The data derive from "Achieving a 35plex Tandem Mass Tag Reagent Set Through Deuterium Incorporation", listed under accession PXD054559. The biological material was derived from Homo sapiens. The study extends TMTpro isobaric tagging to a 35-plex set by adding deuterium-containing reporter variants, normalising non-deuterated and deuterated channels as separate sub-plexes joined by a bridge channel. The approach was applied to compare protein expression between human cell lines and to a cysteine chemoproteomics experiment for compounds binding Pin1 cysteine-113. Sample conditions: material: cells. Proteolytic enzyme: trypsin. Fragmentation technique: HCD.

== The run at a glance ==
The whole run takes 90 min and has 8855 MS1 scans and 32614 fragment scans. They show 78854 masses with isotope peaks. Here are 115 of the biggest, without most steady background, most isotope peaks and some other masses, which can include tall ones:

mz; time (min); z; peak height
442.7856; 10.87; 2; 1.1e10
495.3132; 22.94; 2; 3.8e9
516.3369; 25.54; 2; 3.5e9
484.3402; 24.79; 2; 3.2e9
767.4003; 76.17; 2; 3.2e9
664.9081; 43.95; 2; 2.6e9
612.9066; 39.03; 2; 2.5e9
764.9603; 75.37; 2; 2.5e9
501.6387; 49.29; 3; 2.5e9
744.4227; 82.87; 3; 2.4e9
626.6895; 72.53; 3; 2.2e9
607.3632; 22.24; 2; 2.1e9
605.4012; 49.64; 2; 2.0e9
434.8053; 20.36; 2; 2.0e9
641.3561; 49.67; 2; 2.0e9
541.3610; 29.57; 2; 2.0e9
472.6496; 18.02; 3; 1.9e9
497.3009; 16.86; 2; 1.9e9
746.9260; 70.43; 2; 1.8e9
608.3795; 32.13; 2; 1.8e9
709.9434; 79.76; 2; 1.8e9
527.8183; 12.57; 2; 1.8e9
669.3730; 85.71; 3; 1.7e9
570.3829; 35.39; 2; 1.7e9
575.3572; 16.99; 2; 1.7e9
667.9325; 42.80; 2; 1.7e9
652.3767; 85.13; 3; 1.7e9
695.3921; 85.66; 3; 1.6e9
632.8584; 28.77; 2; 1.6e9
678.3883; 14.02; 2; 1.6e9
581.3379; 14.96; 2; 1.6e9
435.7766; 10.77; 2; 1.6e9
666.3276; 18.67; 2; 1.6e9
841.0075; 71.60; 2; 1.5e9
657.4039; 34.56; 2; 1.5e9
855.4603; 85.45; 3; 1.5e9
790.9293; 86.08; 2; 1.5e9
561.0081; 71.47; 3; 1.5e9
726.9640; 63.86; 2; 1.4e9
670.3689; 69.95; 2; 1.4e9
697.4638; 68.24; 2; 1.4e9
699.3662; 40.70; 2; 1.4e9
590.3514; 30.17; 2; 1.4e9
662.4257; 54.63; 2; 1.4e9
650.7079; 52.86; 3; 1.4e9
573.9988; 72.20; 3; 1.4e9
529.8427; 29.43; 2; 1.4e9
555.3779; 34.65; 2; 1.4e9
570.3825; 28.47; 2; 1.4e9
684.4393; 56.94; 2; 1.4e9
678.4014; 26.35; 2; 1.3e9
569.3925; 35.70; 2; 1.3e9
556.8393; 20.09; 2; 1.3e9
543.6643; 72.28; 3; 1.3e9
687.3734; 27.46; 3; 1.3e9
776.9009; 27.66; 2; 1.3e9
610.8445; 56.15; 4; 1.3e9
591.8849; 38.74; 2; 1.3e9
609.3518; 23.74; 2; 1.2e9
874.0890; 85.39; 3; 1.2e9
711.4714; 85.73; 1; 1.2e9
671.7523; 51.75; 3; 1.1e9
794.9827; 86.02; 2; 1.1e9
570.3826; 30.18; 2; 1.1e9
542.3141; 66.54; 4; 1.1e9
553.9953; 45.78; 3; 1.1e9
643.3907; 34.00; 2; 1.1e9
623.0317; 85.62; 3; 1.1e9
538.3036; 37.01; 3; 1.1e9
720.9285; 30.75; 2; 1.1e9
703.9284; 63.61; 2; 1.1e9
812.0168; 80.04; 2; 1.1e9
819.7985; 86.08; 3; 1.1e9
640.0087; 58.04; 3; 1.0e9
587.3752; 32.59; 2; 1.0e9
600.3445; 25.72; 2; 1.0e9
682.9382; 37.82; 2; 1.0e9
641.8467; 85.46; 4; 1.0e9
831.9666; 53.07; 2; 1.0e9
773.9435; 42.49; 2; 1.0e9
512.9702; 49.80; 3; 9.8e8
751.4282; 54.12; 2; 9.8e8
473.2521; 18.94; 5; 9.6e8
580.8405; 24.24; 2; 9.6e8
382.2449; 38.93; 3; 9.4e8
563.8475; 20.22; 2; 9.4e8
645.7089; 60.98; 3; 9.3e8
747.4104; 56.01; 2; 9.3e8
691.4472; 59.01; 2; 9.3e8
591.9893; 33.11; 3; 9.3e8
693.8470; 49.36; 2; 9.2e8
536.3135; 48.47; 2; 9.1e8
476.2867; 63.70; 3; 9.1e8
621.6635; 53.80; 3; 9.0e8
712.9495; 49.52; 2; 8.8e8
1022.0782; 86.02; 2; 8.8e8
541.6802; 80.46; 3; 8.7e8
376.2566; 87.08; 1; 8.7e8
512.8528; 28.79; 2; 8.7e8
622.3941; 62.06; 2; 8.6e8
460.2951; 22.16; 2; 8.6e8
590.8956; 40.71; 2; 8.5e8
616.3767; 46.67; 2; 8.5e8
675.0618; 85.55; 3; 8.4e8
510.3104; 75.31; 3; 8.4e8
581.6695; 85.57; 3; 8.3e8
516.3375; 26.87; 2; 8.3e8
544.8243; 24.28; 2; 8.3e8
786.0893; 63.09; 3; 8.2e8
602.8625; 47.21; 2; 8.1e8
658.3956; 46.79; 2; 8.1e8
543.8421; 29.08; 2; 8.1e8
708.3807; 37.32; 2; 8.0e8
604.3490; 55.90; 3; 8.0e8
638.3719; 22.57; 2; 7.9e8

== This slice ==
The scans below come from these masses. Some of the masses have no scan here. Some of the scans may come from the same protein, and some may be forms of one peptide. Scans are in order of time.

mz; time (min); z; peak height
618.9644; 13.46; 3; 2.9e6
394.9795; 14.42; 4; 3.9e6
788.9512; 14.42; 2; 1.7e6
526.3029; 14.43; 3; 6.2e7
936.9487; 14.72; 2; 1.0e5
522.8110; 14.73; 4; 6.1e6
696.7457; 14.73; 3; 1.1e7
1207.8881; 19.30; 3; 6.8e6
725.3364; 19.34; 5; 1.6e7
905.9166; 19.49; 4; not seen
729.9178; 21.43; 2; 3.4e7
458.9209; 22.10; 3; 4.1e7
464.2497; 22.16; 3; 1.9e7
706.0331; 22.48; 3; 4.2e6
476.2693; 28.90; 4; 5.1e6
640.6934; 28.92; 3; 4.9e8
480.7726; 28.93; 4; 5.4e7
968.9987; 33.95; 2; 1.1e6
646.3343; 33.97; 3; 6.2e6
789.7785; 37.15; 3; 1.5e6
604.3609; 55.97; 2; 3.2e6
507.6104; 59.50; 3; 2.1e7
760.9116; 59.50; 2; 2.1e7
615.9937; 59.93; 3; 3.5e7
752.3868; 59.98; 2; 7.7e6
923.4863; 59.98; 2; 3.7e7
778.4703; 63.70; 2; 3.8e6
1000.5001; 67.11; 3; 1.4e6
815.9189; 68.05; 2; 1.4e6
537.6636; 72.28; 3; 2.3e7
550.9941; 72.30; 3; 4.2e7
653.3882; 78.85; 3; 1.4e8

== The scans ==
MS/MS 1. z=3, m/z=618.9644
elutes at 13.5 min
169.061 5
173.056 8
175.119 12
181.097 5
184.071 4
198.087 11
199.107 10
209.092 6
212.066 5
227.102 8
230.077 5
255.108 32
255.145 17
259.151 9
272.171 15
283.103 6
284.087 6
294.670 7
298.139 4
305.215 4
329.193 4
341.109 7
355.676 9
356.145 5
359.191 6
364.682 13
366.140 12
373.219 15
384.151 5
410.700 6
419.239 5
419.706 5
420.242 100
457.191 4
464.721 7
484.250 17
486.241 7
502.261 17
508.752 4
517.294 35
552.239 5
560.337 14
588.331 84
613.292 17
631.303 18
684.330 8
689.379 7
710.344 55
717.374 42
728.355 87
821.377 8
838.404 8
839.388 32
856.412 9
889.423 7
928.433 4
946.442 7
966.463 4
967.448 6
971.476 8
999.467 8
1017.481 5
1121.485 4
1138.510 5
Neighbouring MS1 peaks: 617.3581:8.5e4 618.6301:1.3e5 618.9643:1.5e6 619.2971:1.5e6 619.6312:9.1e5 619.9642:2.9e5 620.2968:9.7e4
Possible identities: no peptide assigned

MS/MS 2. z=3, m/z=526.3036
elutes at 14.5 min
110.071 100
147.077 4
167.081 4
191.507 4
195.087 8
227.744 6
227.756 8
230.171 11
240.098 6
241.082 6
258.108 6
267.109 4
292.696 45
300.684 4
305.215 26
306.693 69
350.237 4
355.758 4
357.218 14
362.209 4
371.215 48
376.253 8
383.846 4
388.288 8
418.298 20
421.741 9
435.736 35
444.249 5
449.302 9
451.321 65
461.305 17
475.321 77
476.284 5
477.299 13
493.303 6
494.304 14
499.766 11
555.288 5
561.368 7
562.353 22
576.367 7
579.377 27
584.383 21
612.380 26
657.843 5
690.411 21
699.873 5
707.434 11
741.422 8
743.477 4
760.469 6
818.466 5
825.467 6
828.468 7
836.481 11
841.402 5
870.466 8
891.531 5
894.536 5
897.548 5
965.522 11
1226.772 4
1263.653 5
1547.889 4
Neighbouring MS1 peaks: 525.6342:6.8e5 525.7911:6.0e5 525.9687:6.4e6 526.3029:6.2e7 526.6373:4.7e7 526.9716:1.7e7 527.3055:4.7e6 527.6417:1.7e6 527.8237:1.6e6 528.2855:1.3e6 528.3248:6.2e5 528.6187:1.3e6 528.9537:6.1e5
Possible identities:
* [+304.2071]-LGHEEQQK[+304.2071] (confidence 0.99)
From: Reticulocalbin-2 (RCN2, Q14257)
Annotated peaks: 451.321 (y1) | 579.377 (y2) | 707.434 (y3) | 836.481 (y4) | 965.522 (y5) | 418.298 (b1) | 475.321 (b2) | 612.380 (b3) | 306.693 (b3++) | 741.422 (b4) | 371.215 (b4++) | 870.466 (b5) | 435.736 (b5++) | 499.766 (b6++) | 561.368 (y2-H2O) | 562.353 (y2-NH3) | 690.411 (y3-NH3) | 818.466 (y4-H2O) | 362.209 (b4-H2O++) | 584.383 (a3) | 195.087 (internal-GH) | 240.098 (internal-EQ-H2O) | 258.108 (internal-EQ) | 267.109 (internal-HE) | 110.071 (imm H) | 305.215 (tag ion)

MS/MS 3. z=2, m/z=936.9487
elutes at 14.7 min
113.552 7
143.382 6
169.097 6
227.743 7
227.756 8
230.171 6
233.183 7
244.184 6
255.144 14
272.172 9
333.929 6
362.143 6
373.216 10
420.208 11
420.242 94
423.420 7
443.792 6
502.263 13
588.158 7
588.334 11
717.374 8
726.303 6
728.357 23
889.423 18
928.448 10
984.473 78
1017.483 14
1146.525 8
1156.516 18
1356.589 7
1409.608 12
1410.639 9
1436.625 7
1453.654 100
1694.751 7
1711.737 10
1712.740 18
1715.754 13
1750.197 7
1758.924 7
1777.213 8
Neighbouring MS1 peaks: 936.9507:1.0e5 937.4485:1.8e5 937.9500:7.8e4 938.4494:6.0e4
Possible identities:
* [+304.2071]-DPAEGDGAQPEETPR (confidence 0.99)
From: Neutral alpha-glucosidase AB (GANAB, Q14697)
Annotated peaks: 272.172 (y2) | 373.216 (y3) | 502.263 (y4) | 728.357 (y6) | 984.473 (y9) | 1156.516 (y11) | 1356.589 (y13) | 1453.654 (y14) | 420.242 (b1) | 588.334 (b3) | 717.374 (b4) | 889.423 (b6) | 1017.483 (b8) | 255.144 (y2-NH3) | 1436.625 (y14-NH3) | 169.097 (internal-PA)

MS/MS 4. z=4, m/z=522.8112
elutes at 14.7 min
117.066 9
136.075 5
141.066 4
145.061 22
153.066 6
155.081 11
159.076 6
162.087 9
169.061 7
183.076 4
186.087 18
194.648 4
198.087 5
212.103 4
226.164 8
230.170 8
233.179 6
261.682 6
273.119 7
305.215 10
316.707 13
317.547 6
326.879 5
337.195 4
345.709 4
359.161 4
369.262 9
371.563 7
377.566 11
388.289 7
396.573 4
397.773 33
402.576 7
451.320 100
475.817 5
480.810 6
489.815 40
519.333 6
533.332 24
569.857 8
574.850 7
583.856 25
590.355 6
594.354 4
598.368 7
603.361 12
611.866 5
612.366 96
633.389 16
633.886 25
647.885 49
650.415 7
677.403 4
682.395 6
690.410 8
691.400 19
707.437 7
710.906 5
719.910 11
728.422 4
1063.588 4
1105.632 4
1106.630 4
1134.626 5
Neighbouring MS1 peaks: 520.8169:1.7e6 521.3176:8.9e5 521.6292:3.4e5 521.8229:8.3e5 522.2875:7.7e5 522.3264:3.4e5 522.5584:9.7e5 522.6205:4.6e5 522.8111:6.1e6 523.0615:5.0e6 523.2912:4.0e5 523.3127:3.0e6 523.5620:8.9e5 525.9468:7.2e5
Possible identities:
* [+304.2071]-K[+304.2071]GPSSTGASGQAK[+304.2071] (confidence 0.99)
From: SAFB-like transcription modulator (SLTM, Q9NWH9)
Annotated peaks: 451.320 (y1) | 226.164 (y1++) | 261.682 (y2++) | 650.415 (y3) | 707.437 (y4) | 369.262 (b1++) | 397.773 (b2++) | 489.815 (b4++) | 533.332 (b5++) | 583.856 (b6++) | 612.366 (b7++) | 647.885 (b8++) | 691.400 (b9++) | 719.910 (b10++) | 633.389 (y3-NH3) | 690.410 (y4-NH3) | 345.709 (y4-NH3++) | 480.810 (b4-H2O++) | 574.850 (b6-H2O++) | 603.361 (b7-H2O++) | 682.395 (b9-H2O++) | 710.906 (b10-H2O++) | 117.066 (internal-SG-CO) | 141.066 (internal-TG-H2O) | 145.061 (internal-SG) | 155.081 (internal-GP) | 159.076 (internal-TG) | 186.087 (internal-GQ) | 273.119 (internal-SGQ) | 305.215 (tag ion)

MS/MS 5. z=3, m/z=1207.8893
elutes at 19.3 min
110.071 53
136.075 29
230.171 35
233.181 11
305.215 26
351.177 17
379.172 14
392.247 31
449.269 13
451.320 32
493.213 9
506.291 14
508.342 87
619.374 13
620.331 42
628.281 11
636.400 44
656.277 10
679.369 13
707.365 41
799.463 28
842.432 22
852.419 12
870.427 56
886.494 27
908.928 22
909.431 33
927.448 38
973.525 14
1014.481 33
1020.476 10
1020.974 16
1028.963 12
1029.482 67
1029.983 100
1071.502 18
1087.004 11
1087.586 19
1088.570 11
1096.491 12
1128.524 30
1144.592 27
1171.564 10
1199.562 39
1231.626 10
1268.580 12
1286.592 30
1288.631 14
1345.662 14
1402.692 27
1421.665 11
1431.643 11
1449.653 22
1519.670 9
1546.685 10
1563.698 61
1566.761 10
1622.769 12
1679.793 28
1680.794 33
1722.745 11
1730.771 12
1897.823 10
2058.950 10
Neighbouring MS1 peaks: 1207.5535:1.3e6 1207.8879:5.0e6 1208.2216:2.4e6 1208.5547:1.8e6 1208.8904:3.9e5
Possible identities:
* [+304.2071]-SGGNSYGSGGASYNPGSHGGYGGGSGGGSSYQGK[+304.2071] with an M+1 precursor (confidence 0.85)
* another sequence or form (confidence 0.15)
From: Interleukin enhancer-binding factor 3 (ILF3, Q12906)
Annotated peaks: 451.320 (y1) | 508.342 (y2) | 636.400 (y3) | 799.463 (y4) | 886.494 (y5) | 973.525 (y6) | 1144.592 (y9) | 1231.626 (y10) | 1345.662 (y12) | 1402.692 (y13) | 1622.769 (y15) | 1679.793 (y16) | 908.928 (y17++) | 1029.482 (y20++) | 392.247 (b1) | 449.269 (b2) | 506.291 (b3) | 620.331 (b4) | 707.365 (b5) | 870.427 (b6) | 927.448 (b7) | 1014.481 (b8) | 1071.502 (b9) | 1128.524 (b10) | 1199.562 (b11) | 1286.592 (b12) | 1449.653 (b13) | 1563.698 (b14) | 619.374 (y3-NH3) | 1020.476 (y20-H2O++) | 1020.974 (y20-NH3++) | 852.419 (b6-H2O) | 909.431 (b7-H2O) | 1268.580 (b12-H2O) | 1431.643 (b13-H2O) | 1546.685 (b14-NH3) | 679.369 (a5) | 842.432 (a6) | 1171.564 (a11) | 1421.665 (a13) | 379.172 (internal-PGSH) | 493.213 (internal-PGSHGG) | 110.071 (imm H) | 136.075 (imm Y) | 305.215 (tag ion) | 1029.983 (y20++ isotope) | 1680.794 (y16 isotope)

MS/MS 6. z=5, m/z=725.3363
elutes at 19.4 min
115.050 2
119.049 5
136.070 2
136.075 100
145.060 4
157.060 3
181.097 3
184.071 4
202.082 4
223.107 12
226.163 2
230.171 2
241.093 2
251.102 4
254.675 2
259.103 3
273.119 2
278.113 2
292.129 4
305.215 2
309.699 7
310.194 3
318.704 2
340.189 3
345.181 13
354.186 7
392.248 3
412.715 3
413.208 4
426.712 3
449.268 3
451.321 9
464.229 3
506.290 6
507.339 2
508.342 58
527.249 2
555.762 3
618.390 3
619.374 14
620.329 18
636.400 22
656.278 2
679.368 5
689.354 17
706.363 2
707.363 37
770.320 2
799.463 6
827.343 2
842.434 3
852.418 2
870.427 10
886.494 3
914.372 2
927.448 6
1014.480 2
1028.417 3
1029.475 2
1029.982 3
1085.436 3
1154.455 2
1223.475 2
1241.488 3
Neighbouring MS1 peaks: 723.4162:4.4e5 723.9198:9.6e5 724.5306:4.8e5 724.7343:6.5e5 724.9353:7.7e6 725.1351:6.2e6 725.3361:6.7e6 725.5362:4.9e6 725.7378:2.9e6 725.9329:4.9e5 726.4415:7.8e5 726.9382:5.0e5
Possible identities:
* [+304.2071]-SGGNSYGSGGASYNPGSHGGYGGGSGGGSSYQGK[+304.2071] with an M+2 precursor (confidence 0.85)
* [+304.2071]-SGGNSYGSGGASYN[+0.9840]PGSHGGYGGGSGGGSSYQGK[+304.2071] with an M+1 precursor (confidence 0.05)
Either deamidation, or the instrument picked a heavier isotope.
From: Interleukin enhancer-binding factor 3 (ILF3, Q12906)
Annotated peaks (best match): 451.321 (y1) | 226.163 (y1++) | 508.342 (y2) | 254.675 (y2++) | 636.400 (y3) | 318.704 (y3++) | 799.463 (y4) | 886.494 (y5) | 1029.475 (y20++) | 392.248 (b1) | 449.268 (b2) | 506.290 (b3) | 620.329 (b4) | 707.363 (b5) | 870.427 (b6) | 927.448 (b7) | 1014.480 (b8) | 618.390 (y3-H2O) | 619.374 (y3-NH3) | 310.194 (y3-NH3++) | 689.354 (b5-H2O) | 852.418 (b6-H2O) | 679.368 (a5) | 842.434 (a6) | 115.050 (internal-GG) | 145.060 (internal-GS) | 184.071 (internal-NS-H2O) | 202.082 (internal-NS) | 223.107 (internal-SY-CO) | 241.093 (internal-GNS-H2O) | 251.102 (internal-SY) | 259.103 (internal-GNS) | 273.119 (internal-SGGA) | 278.113 (internal-YN) | 292.129 (internal-YQ) | 136.075 (imm Y) | 305.215 (tag ion) | 1029.982 (y20++ isotope)

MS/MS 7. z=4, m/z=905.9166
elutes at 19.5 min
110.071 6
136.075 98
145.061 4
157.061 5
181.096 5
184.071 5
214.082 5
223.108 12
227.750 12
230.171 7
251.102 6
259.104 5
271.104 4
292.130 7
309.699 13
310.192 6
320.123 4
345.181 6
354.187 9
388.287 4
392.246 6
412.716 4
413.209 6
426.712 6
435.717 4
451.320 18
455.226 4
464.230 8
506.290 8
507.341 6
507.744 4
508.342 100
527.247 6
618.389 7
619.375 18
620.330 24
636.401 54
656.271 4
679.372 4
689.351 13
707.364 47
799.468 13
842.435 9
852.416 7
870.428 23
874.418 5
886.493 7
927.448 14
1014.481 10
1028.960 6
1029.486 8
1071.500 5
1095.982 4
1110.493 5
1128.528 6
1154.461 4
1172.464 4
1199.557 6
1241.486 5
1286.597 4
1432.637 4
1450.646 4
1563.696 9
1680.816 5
Possible identities:
* [+304.2071]-SGGNSYGSGGASYNPGSHGGYGGGSGGGSSYQGK[+304.2071] (confidence 0.99)
From: Interleukin enhancer-binding factor 3 (ILF3, Q12906)
Annotated peaks: 451.320 (y1) | 508.342 (y2) | 636.401 (y3) | 799.468 (y4) | 886.493 (y5) | 1029.486 (y20++) | 392.246 (b1) | 506.290 (b3) | 620.330 (b4) | 707.364 (b5) | 870.428 (b6) | 927.448 (b7) | 1014.481 (b8) | 1071.500 (b9) | 1128.528 (b10) | 1199.557 (b11) | 1286.597 (b12) | 1563.696 (b14) | 618.389 (y3-H2O) | 619.375 (y3-NH3) | 310.192 (y3-NH3++) | 689.351 (b5-H2O) | 852.416 (b6-H2O) | 1432.637 (b13-NH3) | 679.372 (a5) | 842.435 (a6) | 145.061 (internal-GS) | 223.108 (internal-SY-CO) | 251.102 (internal-SY) | 259.104 (internal-GNS) | 292.130 (internal-YQ) | 110.071 (imm H) | 136.075 (imm Y)

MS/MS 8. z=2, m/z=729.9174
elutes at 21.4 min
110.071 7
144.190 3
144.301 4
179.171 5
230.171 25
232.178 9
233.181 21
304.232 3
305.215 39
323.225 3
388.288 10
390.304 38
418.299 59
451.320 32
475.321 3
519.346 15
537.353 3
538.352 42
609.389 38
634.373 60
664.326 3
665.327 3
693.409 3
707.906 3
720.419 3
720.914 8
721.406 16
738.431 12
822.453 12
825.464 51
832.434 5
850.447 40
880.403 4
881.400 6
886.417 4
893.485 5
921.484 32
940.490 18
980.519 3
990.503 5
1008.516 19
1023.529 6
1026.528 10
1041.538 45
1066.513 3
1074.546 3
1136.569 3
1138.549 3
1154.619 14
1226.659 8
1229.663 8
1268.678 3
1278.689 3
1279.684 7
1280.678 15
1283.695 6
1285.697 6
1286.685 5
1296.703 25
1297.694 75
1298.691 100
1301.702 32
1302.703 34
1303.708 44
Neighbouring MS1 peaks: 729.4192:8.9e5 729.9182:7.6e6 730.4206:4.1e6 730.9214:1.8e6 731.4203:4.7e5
Possible identities:
* [+304.2071]-ITDSEASK[+304.2071] (confidence 0.99)
From: SAFB-like transcription modulator (SLTM, Q9NWH9)
Annotated peaks: 451.320 (y1) | 538.352 (y2) | 609.389 (y3) | 738.431 (y4) | 825.464 (y5) | 940.490 (y6) | 1041.538 (y7) | 418.299 (b1) | 519.346 (b2) | 634.373 (b3) | 721.406 (b4) | 850.447 (b5) | 921.484 (b6) | 1008.516 (b7) | 720.419 (y4-H2O) | 1023.529 (y7-H2O) | 832.434 (b5-H2O) | 990.503 (b7-H2O) | 390.304 (a1) | 693.409 (a4) | 822.453 (a5) | 893.485 (a6) | 980.519 (a7) | 720.914 (precursor-H2O++) | 305.215 (tag ion)

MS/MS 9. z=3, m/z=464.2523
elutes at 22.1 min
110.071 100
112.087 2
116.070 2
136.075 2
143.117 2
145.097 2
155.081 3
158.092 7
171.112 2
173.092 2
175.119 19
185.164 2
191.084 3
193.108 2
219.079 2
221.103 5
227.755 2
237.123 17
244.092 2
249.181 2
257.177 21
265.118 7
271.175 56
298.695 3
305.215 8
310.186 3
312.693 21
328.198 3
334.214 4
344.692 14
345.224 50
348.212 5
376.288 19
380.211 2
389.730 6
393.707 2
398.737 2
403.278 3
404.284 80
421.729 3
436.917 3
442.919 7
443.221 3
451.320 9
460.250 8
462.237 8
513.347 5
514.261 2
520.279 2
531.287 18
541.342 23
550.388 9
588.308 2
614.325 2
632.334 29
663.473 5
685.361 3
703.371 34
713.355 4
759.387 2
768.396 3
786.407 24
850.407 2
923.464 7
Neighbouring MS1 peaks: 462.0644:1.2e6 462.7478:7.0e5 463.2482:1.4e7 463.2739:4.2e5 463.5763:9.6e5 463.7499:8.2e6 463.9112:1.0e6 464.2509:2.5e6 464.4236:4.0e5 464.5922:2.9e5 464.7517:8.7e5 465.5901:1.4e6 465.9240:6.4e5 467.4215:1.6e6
Possible identities:
* [+304.2071]-VHM[+15.9949]ATADGLR (confidence 0.99)
From: Neutral alpha-glucosidase AB (GANAB, Q14697)
Annotated peaks: 175.119 (y1) | 345.224 (y3) | 460.250 (y4) | 531.287 (y5) | 632.334 (y6) | 703.371 (y7) | 850.407 (y8) | 404.284 (b1) | 541.342 (b2) | 271.175 (b2++) | 344.692 (b3++) | 380.211 (b4++) | 158.092 (y1-NH3) | 328.198 (y3-NH3) | 443.221 (y4-NH3) | 514.261 (y5-NH3) | 614.325 (y6-H2O) | 685.361 (y7-H2O) | 786.407 (y8-CH4SO) | 923.464 (y9-CH4SO) | 421.729 (b5-H2O++) | 376.288 (a1) | 513.347 (a2) | 442.919 (precursor-CH4SO+++) | 143.117 (internal-GL-CO) | 145.097 (internal-AT-CO) | 155.081 (internal-AT-H2O) | 171.112 (internal-GL) | 173.092 (internal-AT) | 191.084 (internal-M[+15.9949]A-CO) | 219.079 (internal-M[+15.9949]A) | 244.092 (internal-ADG) | 110.071 (imm H) | 112.087 (imm R-NH3) | 305.215 (tag ion)

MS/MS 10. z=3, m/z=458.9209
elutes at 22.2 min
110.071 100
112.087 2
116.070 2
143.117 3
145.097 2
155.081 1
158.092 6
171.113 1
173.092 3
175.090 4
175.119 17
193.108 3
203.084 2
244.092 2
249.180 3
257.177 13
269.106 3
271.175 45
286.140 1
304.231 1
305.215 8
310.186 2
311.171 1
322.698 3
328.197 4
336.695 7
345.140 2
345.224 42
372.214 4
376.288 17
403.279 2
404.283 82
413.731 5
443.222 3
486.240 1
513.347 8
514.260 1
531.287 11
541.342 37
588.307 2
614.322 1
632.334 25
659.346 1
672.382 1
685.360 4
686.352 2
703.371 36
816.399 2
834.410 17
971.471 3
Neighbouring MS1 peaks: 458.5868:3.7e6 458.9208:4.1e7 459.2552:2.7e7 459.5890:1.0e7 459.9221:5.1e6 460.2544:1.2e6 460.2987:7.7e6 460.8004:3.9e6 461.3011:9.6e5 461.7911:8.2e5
Against scan 9, the neutral mass is about 15.99 Da lighter. The peaks in common include that scan's b1, b2, b2++, y1, y3, y5, y6 and y7. Moved by the same mass, divided by the ion's charge: that scan's b3++ to 336.695, b4++ to 372.214, y8 to 834.410.
Possible identities:
* [+304.2071]-VHMATADGLR (confidence 0.99)
From: Neutral alpha-glucosidase AB (GANAB, Q14697)
Annotated peaks: 175.119 (y1) | 345.224 (y3) | 531.287 (y5) | 632.334 (y6) | 703.371 (y7) | 834.410 (y8) | 971.471 (y9) | 486.240 (y9++) | 404.283 (b1) | 541.342 (b2) | 271.175 (b2++) | 672.382 (b3) | 336.695 (b3++) | 372.214 (b4++) | 158.092 (y1-NH3) | 328.197 (y3-NH3) | 443.222 (y4-NH3) | 514.260 (y5-NH3) | 614.322 (y6-H2O) | 685.360 (y7-H2O) | 686.352 (y7-NH3) | 816.399 (y8-H2O) | 413.731 (b5-H2O++) | 376.288 (a1) | 513.347 (a2) | 143.117 (internal-GL-CO) | 145.097 (internal-AT-CO) | 155.081 (internal-AT-H2O) | 171.113 (internal-GL) | 173.092 (internal-AT) | 175.090 (internal-MA-CO) | 203.084 (internal-MA) | 244.092 (internal-ADG) | 269.106 (internal-HM) | 286.140 (internal-DGL) | 345.140 (internal-TADG) | 110.071 (imm H) | 112.087 (imm R-NH3) | 305.215 (tag ion)

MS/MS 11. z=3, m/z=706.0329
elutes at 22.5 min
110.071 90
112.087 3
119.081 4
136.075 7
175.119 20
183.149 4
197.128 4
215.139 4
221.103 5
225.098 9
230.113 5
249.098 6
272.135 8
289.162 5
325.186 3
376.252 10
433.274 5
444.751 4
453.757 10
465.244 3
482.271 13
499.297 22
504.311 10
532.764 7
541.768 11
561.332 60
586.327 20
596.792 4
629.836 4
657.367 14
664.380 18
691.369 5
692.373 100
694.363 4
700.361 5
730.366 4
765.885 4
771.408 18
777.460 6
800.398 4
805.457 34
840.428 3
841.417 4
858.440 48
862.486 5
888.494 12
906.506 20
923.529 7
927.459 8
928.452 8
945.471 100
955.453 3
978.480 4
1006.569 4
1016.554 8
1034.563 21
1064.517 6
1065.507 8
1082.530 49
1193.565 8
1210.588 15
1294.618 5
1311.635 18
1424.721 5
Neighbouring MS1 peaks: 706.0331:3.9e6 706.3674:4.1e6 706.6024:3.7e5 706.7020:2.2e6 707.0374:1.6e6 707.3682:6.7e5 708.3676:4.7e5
Possible identities:
* [+304.2071]-AGAGMITQHSSNASPINR (confidence 0.99)
From: SAFB-like transcription modulator (SLTM, Q9NWH9)
Annotated peaks: 175.119 (y1) | 289.162 (y2) | 499.297 (y4) | 586.327 (y5) | 657.367 (y6) | 771.408 (y7) | 858.440 (y8) | 945.471 (y9) | 1082.530 (y10) | 541.768 (y10++) | 1210.588 (y11) | 1311.635 (y12) | 1424.721 (y13) | 376.252 (b1) | 433.274 (b2) | 504.311 (b3) | 561.332 (b4) | 692.373 (b5) | 805.457 (b6) | 906.506 (b7) | 1034.563 (b8) | 629.836 (b10++) | 730.366 (b12++) | 765.885 (b13++) | 272.135 (y2-NH3) | 482.271 (y4-NH3) | 840.428 (y8-H2O) | 841.417 (y8-NH3) | 927.459 (y9-H2O) | 928.452 (y9-NH3) | 1064.517 (y10-H2O) | 1065.507 (y10-NH3) | 532.764 (y10-H2O++) | 1193.565 (y11-NH3) | 596.792 (y11-H2O++) | 1294.618 (y12-NH3) | 888.494 (b7-H2O) | 1016.554 (b8-H2O) | 800.398 (b14-H2O++) | 664.380 (a5) | 777.460 (a6) | 1006.569 (a8) | 700.361 (precursor-NH3+++) | 197.128 (internal-IT-H2O) | 215.139 (internal-IT) | 225.098 (internal-HS) | 230.113 (internal-TQ) | 325.186 (internal-PIN) | 110.071 (imm H) | 112.087 (imm R-NH3)

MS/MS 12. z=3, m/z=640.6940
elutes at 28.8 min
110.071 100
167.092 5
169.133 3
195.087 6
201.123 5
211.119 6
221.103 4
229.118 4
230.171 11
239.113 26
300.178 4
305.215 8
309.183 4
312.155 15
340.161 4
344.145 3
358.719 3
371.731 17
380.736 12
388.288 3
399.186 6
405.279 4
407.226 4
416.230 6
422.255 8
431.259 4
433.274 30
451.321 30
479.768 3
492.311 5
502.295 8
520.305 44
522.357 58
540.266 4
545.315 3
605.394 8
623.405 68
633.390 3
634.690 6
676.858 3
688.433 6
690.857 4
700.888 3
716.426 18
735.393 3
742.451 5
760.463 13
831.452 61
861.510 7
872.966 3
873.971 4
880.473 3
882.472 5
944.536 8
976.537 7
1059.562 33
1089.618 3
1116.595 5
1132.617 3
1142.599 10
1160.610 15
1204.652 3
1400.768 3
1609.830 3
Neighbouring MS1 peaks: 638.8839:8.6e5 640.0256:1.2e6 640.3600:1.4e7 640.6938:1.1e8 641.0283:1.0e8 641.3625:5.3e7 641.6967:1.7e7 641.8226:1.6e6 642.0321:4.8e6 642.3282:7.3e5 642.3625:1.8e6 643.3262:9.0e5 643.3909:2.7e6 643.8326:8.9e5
Possible identities:
* [+304.2071]-QSPVDIDTHTAK[+304.2071] (confidence 0.99)
From: Carbonic anhydrase 2 (CA2, P00918)
Annotated peaks: 451.321 (y1) | 522.357 (y2) | 623.405 (y3) | 760.463 (y4) | 380.736 (y4++) | 861.510 (y5) | 431.259 (y5++) | 976.537 (y6) | 1089.618 (y7) | 545.315 (y7++) | 1204.652 (y8) | 1400.768 (y10) | 700.888 (y10++) | 433.274 (b1) | 520.305 (b2) | 716.426 (b4) | 831.452 (b5) | 944.536 (b6) | 1059.562 (b7) | 1160.610 (b8) | 605.394 (y3-H2O) | 742.451 (y4-H2O) | 371.731 (y4-H2O++) | 422.255 (y5-H2O++) | 479.768 (y6-H2O++) | 502.295 (b2-H2O) | 1142.599 (b8-H2O) | 690.857 (b10-H2O++) | 405.279 (a1) | 492.311 (a2) | 688.433 (a4) | 1132.617 (a8) | 634.690 (precursor-H2O+++) | 201.123 (internal-DI-CO) | 211.119 (internal-TH-CO) | 221.103 (internal-TH-H2O) | 229.118 (internal-DI) | 239.113 (internal-TH) | 312.155 (internal-PVD) | 340.161 (internal-THT) | 344.145 (internal-DID) | 399.186 (internal-SPVD) | 540.266 (internal-PVDID) | 110.071 (imm H) | 305.215 (tag ion)

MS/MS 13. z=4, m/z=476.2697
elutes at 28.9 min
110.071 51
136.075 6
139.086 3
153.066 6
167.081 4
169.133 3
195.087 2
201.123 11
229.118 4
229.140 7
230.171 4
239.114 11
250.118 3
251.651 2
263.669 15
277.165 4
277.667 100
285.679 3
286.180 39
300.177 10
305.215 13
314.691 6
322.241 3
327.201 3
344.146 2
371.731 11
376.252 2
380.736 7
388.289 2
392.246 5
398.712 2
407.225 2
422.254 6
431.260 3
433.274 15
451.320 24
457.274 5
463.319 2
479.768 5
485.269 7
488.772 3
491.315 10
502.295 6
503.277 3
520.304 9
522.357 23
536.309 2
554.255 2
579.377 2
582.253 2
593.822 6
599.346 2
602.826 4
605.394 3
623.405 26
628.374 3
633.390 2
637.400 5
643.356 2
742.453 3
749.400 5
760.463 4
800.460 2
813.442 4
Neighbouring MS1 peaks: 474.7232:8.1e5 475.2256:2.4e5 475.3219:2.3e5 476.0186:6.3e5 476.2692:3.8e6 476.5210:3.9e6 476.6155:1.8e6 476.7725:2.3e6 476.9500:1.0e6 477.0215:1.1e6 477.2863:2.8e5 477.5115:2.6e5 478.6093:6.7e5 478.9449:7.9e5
Possible identities:
* [+304.2071]-QSPVDIDT[-18.0106]HTAK[+304.2071] (confidence 0.35)
* [+304.2071]-QSPVD[-18.0106]IDTHTAK[+304.2071] (confidence 0.35)
* [+304.2071]-QS[-18.0106]PVDIDTHTAK[+304.2071] (confidence 0.10)
* [+304.2071]-QSPVDID[-18.0106]THTAK[+304.2071] (confidence 0.10)
* another sequence or form (confidence 0.10)
Same sequence; the site is what is uncertain.
From: Carbonic anhydrase 2 (CA2, P00918)
Annotated peaks (best match): 451.320 (y1) | 522.357 (y2) | 623.405 (y3) | 760.463 (y4) | 380.736 (y4++) | 422.254 (y5++) | 479.768 (y6++) | 536.309 (y7++) | 593.822 (y8++) | 643.356 (y9++) | 433.274 (b1) | 520.304 (b2) | 605.394 (y3-H2O) | 742.453 (y4-H2O) | 371.731 (y4-H2O++) | 502.295 (b2-H2O) | 503.277 (b2-NH3) | 599.346 (b3-H2O) | 813.442 (b5-H2O) | 344.146 (internal-DID) | 110.071 (imm H) | 305.215 (tag ion)

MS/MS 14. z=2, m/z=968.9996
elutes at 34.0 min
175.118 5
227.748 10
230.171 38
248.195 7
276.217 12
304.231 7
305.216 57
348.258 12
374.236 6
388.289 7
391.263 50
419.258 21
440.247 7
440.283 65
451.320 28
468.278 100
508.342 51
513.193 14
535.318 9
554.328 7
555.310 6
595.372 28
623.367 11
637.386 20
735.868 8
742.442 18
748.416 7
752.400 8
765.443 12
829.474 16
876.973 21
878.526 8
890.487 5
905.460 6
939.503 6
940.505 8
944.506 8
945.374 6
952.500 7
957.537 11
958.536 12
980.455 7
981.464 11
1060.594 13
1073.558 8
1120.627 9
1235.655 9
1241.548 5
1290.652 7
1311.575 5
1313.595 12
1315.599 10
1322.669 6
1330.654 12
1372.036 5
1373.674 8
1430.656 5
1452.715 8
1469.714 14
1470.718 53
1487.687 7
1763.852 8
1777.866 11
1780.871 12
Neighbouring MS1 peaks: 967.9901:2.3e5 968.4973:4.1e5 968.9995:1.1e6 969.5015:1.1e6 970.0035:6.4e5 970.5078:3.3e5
Possible identities:
* [+304.2071]-YPGENDQSFSGK[+304.2071] (confidence 0.99)
From: E3 ubiquitin-protein ligase DZIP3 (DZIP3, Q86Y13)
Annotated peaks: 451.320 (y1) | 508.342 (y2) | 595.372 (y3) | 742.442 (y4) | 829.474 (y5) | 957.537 (y6) | 1469.714 (y11) | 468.278 (b1) | 940.505 (y6-NH3) | 440.283 (a1) | 513.193 (internal-PGEND) | 305.216 (tag ion) | 958.536 (y6 isotope)

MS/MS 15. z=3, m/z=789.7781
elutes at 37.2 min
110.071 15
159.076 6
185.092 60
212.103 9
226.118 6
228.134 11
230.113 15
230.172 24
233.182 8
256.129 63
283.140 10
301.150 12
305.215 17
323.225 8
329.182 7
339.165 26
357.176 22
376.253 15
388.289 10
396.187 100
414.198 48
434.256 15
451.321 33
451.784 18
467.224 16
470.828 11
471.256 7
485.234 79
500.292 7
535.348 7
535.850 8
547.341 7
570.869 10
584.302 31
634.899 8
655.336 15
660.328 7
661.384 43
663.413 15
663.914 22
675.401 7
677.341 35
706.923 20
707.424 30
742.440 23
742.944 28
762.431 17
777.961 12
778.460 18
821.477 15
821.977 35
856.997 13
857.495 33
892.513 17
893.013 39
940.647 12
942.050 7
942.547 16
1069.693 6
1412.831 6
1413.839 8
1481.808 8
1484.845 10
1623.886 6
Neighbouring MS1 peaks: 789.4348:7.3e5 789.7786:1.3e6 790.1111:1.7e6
Possible identities:
* [+42.0106]-AAATGAVAASAASGQAEGK[+304.2071]K[+304.2071] (confidence 0.99)
From: SAFB-like transcription modulator (SLTM, Q9NWH9)
Annotated peaks: 451.321 (y1) | 940.647 (y3) | 470.828 (y3++) | 1069.693 (y4) | 535.348 (y4++) | 570.869 (y5++) | 634.899 (y6++) | 663.413 (y7++) | 1412.831 (y8) | 706.923 (y8++) | 742.440 (y9++) | 777.961 (y10++) | 821.477 (y11++) | 856.997 (y12++) | 892.513 (y13++) | 942.050 (y14++) | 185.092 (b2) | 256.129 (b3) | 357.176 (b4) | 414.198 (b5) | 485.234 (b6) | 584.302 (b7) | 655.336 (b8) | 339.165 (b4-H2O) | 396.187 (b5-H2O) | 467.224 (b6-H2O) | 228.134 (a3) | 329.182 (a4) | 159.076 (internal-TG) | 212.103 (internal-ATG-H2O) | 230.113 (internal-ATG) | 301.150 (internal-AATG) | 305.215 (tag ion) | 535.850 (y4++ isotope) | 663.914 (y7++ isotope) | 707.424 (y8++ isotope) | 742.944 (y9++ isotope) | 778.460 (y10++ isotope) | 1413.839 (y8 isotope)

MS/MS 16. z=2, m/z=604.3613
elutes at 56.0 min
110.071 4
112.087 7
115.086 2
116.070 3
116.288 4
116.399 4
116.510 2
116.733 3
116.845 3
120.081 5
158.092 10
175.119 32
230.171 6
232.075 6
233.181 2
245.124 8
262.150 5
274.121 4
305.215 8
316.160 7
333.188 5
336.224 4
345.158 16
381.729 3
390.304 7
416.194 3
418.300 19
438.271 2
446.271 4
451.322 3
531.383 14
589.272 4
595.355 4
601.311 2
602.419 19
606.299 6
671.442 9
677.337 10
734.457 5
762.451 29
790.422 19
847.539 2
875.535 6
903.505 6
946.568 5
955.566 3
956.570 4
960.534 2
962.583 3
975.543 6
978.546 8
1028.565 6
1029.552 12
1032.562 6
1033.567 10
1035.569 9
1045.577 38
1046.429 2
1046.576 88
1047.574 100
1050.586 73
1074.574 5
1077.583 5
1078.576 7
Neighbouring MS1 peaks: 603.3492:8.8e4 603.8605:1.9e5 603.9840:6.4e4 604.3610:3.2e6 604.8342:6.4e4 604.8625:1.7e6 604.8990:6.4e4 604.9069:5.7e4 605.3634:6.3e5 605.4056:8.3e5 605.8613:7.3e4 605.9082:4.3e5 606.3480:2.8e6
Possible identities:
* [+304.2071]-LLAC[+57.0215]IASR (confidence 0.99)
From: Small ribosomal subunit protein eS8 (RPS8, P62241)
Annotated peaks: 175.119 (y1) | 262.150 (y2) | 333.188 (y3) | 446.271 (y4) | 606.299 (y5) | 677.337 (y6) | 790.422 (y7) | 418.300 (b1) | 531.383 (b2) | 602.419 (b3) | 762.451 (b4) | 875.535 (b5) | 946.568 (b6) | 158.092 (y1-NH3) | 245.124 (y2-NH3) | 316.160 (y3-NH3) | 589.272 (y5-NH3) | 390.304 (a1) | 734.457 (a4) | 847.539 (a5) | 595.355 (precursor-H2O++) | 345.158 (internal-LAC[+57.0215]) | 416.194 (internal-AC[+57.0215]IA) | 112.087 (imm R-NH3) | 305.215 (tag ion)

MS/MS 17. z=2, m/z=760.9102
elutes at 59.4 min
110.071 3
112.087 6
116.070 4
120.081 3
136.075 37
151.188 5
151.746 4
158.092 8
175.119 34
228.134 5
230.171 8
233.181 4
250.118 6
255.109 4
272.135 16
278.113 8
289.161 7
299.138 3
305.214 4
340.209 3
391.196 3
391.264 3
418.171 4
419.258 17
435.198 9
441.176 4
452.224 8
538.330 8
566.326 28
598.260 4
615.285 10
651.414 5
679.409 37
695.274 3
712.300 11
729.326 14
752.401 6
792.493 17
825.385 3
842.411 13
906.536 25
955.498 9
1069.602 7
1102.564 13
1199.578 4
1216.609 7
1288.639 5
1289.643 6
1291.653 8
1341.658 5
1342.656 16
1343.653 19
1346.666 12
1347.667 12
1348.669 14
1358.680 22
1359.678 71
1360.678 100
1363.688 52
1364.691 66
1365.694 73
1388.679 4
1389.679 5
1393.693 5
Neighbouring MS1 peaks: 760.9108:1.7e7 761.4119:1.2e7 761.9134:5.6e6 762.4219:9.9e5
Possible identities:
* [+304.2071]-NFLINYYNR (confidence 0.99)
From: Sorting nexin-5 (SNX5, Q9Y5X3)
Annotated peaks: 175.119 (y1) | 289.161 (y2) | 452.224 (y3) | 615.285 (y4) | 729.326 (y5) | 842.411 (y6) | 955.498 (y7) | 1102.564 (y8) | 419.258 (b1) | 566.326 (b2) | 679.409 (b3) | 792.493 (b4) | 906.536 (b5) | 1069.602 (b6) | 158.092 (y1-NH3) | 272.135 (y2-NH3) | 435.198 (y3-NH3) | 598.260 (y4-NH3) | 712.300 (y5-NH3) | 825.385 (y6-NH3) | 391.264 (a1) | 538.330 (a2) | 651.414 (a3) | 752.401 (precursor-NH3++) | 391.196 (internal-INY) | 441.176 (internal-NYY) | 112.087 (imm R-NH3) | 120.081 (imm F) | 136.075 (imm Y) | 305.214 (tag ion)

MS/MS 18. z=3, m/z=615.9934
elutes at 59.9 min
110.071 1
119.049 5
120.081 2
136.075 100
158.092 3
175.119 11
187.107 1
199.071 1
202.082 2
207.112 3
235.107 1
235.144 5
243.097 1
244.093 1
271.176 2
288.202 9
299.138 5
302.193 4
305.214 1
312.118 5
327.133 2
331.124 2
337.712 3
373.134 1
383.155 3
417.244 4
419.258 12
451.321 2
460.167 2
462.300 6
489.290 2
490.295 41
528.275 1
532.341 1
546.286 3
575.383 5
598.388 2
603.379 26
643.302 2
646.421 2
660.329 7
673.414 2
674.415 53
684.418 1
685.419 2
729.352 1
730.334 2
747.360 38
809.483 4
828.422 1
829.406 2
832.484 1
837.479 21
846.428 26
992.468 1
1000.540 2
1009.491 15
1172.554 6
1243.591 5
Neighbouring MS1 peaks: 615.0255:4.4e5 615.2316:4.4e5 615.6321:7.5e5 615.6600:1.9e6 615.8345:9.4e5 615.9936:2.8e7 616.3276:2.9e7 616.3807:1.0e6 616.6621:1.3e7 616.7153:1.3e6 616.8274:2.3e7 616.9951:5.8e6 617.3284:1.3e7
Possible identities:
* [+304.2071]-NAIAYYVSNEELR (confidence 0.99)
From: Elongation factor 1-gamma (EEF1G, P26641)
Annotated peaks: 175.119 (y1) | 288.202 (y2) | 417.244 (y3) | 546.286 (y4) | 660.329 (y5) | 747.360 (y6) | 846.428 (y7) | 1009.491 (y8) | 1172.554 (y9) | 1243.591 (y10) | 419.258 (b1) | 490.295 (b2) | 603.379 (b3) | 674.415 (b4) | 837.479 (b5) | 1000.540 (b6) | 158.092 (y1-NH3) | 271.176 (y2-NH3) | 528.275 (y4-H2O) | 643.302 (y5-NH3) | 729.352 (y6-H2O) | 730.334 (y6-NH3) | 828.422 (y7-H2O) | 829.406 (y7-NH3) | 992.468 (y8-NH3) | 462.300 (a2) | 575.383 (a3) | 646.421 (a4) | 809.483 (a5) | 187.107 (internal-VS) | 202.082 (internal-SN) | 207.112 (internal-AY-CO) | 235.107 (internal-AY) | 244.093 (internal-NE) | 299.138 (internal-YY-CO) | 327.133 (internal-YY) | 331.124 (internal-SNE) | 373.134 (internal-NEE) | 460.167 (internal-SNEE) | 136.075 (imm Y) | 305.214 (tag ion)

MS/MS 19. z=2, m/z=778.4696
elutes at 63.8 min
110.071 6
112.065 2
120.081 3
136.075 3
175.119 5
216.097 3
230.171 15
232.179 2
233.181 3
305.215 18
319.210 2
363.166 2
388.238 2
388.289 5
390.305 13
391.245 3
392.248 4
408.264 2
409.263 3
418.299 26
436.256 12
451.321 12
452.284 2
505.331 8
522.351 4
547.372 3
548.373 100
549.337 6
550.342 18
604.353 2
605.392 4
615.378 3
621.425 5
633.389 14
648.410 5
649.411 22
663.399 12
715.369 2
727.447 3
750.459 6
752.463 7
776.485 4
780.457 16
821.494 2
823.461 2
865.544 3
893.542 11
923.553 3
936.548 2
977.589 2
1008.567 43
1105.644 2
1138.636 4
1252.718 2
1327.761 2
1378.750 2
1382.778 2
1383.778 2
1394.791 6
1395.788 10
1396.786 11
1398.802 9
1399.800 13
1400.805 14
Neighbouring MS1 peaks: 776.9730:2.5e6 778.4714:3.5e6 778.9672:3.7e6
Possible identities:
* [+304.2071]-ISQFIDPK[+304.2071] (confidence 0.99)
From: E3 ubiquitin-protein ligase DZIP3 (DZIP3, Q86Y13)
Annotated peaks: 451.321 (y1) | 548.373 (y2) | 663.399 (y3) | 776.485 (y4) | 923.553 (y5) | 1138.636 (y7) | 418.299 (b1) | 505.331 (b2) | 633.389 (b3) | 780.457 (b4) | 893.542 (b5) | 1008.567 (b6) | 615.378 (b3-H2O) | 390.305 (a1) | 605.392 (a3) | 752.463 (a4) | 865.544 (a5) | 216.097 (internal-SQ) | 363.166 (internal-SQF) | 120.081 (imm F) | 305.215 (tag ion)

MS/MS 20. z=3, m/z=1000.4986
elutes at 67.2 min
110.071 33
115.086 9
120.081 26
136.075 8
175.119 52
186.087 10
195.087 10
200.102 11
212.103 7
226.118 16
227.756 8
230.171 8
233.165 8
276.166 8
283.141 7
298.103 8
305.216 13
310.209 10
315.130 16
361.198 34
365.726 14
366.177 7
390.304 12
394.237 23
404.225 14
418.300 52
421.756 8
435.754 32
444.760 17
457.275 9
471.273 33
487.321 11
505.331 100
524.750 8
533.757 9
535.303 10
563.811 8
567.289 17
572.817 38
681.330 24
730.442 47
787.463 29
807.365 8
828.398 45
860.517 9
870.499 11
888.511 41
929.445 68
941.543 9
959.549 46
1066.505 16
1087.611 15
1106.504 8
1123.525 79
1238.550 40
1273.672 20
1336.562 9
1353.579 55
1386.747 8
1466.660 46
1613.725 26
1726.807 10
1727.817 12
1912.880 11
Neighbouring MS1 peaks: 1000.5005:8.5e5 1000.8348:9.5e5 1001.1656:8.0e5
Possible identities:
* [+304.2071]-LSPQGTAQGELFLDDGHTFNYQTR (confidence 0.99)
From: Neutral alpha-glucosidase AB (GANAB, Q14697)
Annotated peaks: 175.119 (y1) | 276.166 (y2) | 404.225 (y3) | 567.289 (y4) | 681.330 (y5) | 828.398 (y6) | 929.445 (y7) | 1066.505 (y8) | 533.757 (y8++) | 1123.525 (y9) | 1238.550 (y10) | 1353.579 (y11) | 1466.660 (y12) | 1613.725 (y13) | 807.365 (y13++) | 1726.807 (y14) | 1912.880 (y16) | 418.300 (b1) | 505.331 (b2) | 730.442 (b4) | 787.463 (b5) | 888.511 (b6) | 959.549 (b7) | 1087.611 (b8) | 1273.672 (b10) | 1386.747 (b11) | 524.750 (y8-H2O++) | 1106.504 (y9-NH3) | 1336.562 (y11-NH3) | 487.321 (b2-H2O) | 870.499 (b6-H2O) | 941.543 (b7-H2O) | 390.304 (a1) | 860.517 (a6) | 186.087 (internal-QG) | 195.087 (internal-GH) | 200.102 (internal-AQ) | 226.118 (internal-PQ) | 283.141 (internal-PQG) | 315.130 (internal-QGE) | 110.071 (imm H) | 120.081 (imm F) | 136.075 (imm Y) | 305.216 (tag ion) | 1727.817 (y14 isotope)

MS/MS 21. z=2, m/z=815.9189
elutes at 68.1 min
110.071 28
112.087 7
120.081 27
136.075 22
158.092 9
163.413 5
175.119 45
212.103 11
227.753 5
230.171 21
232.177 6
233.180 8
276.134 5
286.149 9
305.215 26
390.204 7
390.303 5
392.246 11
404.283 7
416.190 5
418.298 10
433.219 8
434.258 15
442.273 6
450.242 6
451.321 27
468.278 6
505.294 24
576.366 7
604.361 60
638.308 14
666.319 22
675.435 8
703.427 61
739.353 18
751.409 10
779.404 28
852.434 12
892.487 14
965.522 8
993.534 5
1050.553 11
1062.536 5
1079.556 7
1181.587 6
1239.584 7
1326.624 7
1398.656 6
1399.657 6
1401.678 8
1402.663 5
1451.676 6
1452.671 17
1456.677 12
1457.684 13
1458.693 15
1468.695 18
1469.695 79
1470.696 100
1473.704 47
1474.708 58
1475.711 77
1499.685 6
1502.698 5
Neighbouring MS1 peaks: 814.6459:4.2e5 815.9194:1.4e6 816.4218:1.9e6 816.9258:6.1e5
Possible identities:
* [+304.2071]-SC[+57.0215]NLITGMFQR (confidence 0.99)
From: Elongation factor 1-gamma (EEF1G, P26641)
Annotated peaks: 175.119 (y1) | 450.242 (y3) | 638.308 (y5) | 739.353 (y6) | 852.434 (y7) | 965.522 (y8) | 1079.556 (y9) | 1239.584 (y10) | 392.246 (b1) | 666.319 (b3) | 779.404 (b4) | 892.487 (b5) | 993.534 (b6) | 1050.553 (b7) | 1181.587 (b8) | 158.092 (y1-NH3) | 286.149 (y2-NH3) | 433.219 (y3-NH3) | 1062.536 (y9-NH3) | 751.409 (a4) | 112.087 (imm R-NH3) | 120.081 (imm F) | 305.215 (tag ion)

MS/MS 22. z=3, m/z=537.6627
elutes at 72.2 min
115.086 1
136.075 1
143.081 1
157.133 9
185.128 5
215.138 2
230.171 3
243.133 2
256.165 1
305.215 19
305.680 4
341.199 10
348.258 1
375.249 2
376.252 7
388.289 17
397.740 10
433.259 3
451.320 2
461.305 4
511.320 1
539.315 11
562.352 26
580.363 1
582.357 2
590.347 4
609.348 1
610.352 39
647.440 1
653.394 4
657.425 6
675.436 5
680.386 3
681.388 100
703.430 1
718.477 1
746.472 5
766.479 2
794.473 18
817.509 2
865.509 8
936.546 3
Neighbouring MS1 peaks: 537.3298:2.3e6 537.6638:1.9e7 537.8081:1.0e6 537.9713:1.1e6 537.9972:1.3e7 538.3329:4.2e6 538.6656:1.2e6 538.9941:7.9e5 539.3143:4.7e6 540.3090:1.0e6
Possible identities:
* [+304.2071]-AYAALAALE[-18.0106]K[+304.2071] (confidence 0.85)
* another sequence or form (confidence 0.15)
From: Interleukin enhancer-binding factor 3 (ILF3, Q12906)
Annotated peaks: 451.320 (y1) | 562.352 (y2) | 675.436 (y3) | 746.472 (y4) | 817.509 (y5) | 376.252 (b1) | 539.315 (b2) | 610.352 (b3) | 681.388 (b4) | 794.473 (b5) | 865.509 (b6) | 936.546 (b7) | 657.425 (y3-H2O) | 348.258 (a1) | 511.320 (a2) | 582.357 (a3) | 653.394 (a4) | 766.479 (a5) | 115.086 (internal-AA-CO) | 143.081 (internal-AA) | 157.133 (internal-AL-CO) | 185.128 (internal-AL) | 256.165 (internal-AAL) | 136.075 (imm Y) | 305.215 (tag ion)

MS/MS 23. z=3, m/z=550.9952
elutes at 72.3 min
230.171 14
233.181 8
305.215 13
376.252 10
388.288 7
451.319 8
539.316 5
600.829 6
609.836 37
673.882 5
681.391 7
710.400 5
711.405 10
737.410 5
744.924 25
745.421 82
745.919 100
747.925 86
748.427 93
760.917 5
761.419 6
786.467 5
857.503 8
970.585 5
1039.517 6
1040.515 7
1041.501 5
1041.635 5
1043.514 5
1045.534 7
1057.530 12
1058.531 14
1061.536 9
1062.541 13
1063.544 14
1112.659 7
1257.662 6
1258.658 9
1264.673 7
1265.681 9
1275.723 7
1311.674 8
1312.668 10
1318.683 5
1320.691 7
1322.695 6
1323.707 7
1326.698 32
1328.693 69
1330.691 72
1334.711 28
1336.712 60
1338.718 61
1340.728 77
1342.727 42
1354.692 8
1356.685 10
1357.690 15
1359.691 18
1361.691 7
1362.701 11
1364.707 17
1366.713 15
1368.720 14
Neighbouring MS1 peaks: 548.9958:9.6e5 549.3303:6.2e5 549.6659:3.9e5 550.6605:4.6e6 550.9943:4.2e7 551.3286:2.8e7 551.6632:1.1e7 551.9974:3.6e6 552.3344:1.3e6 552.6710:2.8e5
Possible identities:
* [+304.2071]-AYAALAALEK[+304.2071] plus a sodium ion in place of a proton (+21.982 Da), site not determined (confidence 0.40)
* another sequence or form (confidence 0.60)
From: Interleukin enhancer-binding factor 3 (ILF3, Q12906), if the peptide is right
Annotated peaks: 451.319 (y1) | 786.467 (y4) | 857.503 (y5) | 970.585 (y6) | 1041.635 (y7) | 1112.659 (y8) | 1275.723 (y9) | 376.252 (b1) | 539.316 (b2) | 681.391 (b4) | 305.215 (tag ion)

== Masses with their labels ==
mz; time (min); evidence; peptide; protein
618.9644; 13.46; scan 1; unknown; -
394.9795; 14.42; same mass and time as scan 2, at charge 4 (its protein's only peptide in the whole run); [+304.2071]-LGHEEQQK[+304.2071]; RCN2 (rests on one peptide)
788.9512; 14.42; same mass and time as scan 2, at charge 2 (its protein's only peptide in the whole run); [+304.2071]-LGHEEQQK[+304.2071]; RCN2 (rests on one peptide)
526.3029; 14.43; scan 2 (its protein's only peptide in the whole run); [+304.2071]-LGHEEQQK[+304.2071]; RCN2 (rests on one peptide)
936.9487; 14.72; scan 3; [+304.2071]-DPAEGDGAQPEETPR; GANAB
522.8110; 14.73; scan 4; [+304.2071]-K[+304.2071]GPSSTGASGQAK[+304.2071]; SLTM
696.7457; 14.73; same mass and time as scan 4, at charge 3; [+304.2071]-K[+304.2071]GPSSTGASGQAK[+304.2071]; SLTM
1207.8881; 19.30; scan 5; [+304.2071]-SGGNSYGSGGASYNPGSHGGYGGGSGGGSSYQGK[+304.2071] with an M+1 precursor; ILF3
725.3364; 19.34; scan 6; [+304.2071]-SGGNSYGSGGASYNPGSHGGYGGGSGGGSSYQGK[+304.2071] with an M+2 precursor; ILF3
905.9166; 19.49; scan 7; [+304.2071]-SGGNSYGSGGASYNPGSHGGYGGGSGGGSSYQGK[+304.2071]; ILF3
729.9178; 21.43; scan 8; [+304.2071]-ITDSEASK[+304.2071]; SLTM
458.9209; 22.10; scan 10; [+304.2071]-VHMATADGLR; GANAB
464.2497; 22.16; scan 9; [+304.2071]-VHM[+15.9949]ATADGLR; GANAB
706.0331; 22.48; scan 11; [+304.2071]-AGAGMITQHSSNASPINR; SLTM
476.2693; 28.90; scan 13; [+304.2071]-QSPVDIDT[-18.0106]HTAK[+304.2071] (site uncertain); CA2
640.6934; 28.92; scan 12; [+304.2071]-QSPVDIDTHTAK[+304.2071]; CA2
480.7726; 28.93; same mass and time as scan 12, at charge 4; [+304.2071]-QSPVDIDTHTAK[+304.2071]; CA2
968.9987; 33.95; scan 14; [+304.2071]-YPGENDQSFSGK[+304.2071]; DZIP3
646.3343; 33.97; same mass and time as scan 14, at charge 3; [+304.2071]-YPGENDQSFSGK[+304.2071]; DZIP3
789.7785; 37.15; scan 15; [+42.0106]-AAATGAVAASAASGQAEGK[+304.2071]K[+304.2071]; SLTM
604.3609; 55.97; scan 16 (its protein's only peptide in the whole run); [+304.2071]-LLAC[+57.0215]IASR; RPS8 (rests on one peptide)
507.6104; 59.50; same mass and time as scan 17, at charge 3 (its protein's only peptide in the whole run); [+304.2071]-NFLINYYNR; SNX5 (rests on one peptide)
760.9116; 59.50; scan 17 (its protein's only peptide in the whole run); [+304.2071]-NFLINYYNR; SNX5 (rests on one peptide)
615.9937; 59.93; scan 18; [+304.2071]-NAIAYYVSNEELR; EEF1G
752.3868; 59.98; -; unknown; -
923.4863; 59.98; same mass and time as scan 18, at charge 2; [+304.2071]-NAIAYYVSNEELR; EEF1G
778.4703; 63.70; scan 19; [+304.2071]-ISQFIDPK[+304.2071]; DZIP3
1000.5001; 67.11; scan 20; [+304.2071]-LSPQGTAQGELFLDDGHTFNYQTR; GANAB
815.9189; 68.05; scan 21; [+304.2071]-SC[+57.0215]NLITGMFQR; EEF1G
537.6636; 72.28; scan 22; [+304.2071]-AYAALAALE[-18.0106]K[+304.2071]; ILF3
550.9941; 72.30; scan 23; [+304.2071]-AYAALAALEK[+304.2071] with a sodium ion in place of a proton (+21.982 Da); the site is not settled (only a guess); ILF3, if the peptide is right
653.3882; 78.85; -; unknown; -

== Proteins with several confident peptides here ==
- Scans 3, 9, 10 and 20: 3 peptides of Neutral alpha-glucosidase AB (GANAB, Q14697). These scans cover residues 192-206, 579-588 and 834-857 of its 944 residues.
- Scans 4, 8, 11 and 15: 4 peptides of SAFB-like transcription modulator (SLTM, Q9NWH9). These scans cover residues 2-21, 271-278, 340-352 and 989-1006 of its 1034 residues.
- Scans 5, 6, 7 and 22: 2 peptides of Interleukin enhancer-binding factor 3 (ILF3, Q12906). These scans cover residues 578-587 and 816-849 of its 894 residues. Scan 23 may belong here too.
- Scans 14 and 19: 2 peptides of E3 ubiquitin-protein ligase DZIP3 (DZIP3, Q86Y13). These scans cover residues 300-311 and 1080-1087 of its 1208 residues.
- Scans 18 and 21: 2 peptides of Elongation factor 1-gamma (EEF1G, P26641). These scans cover residues 73-85 and 338-348 of its 437 residues.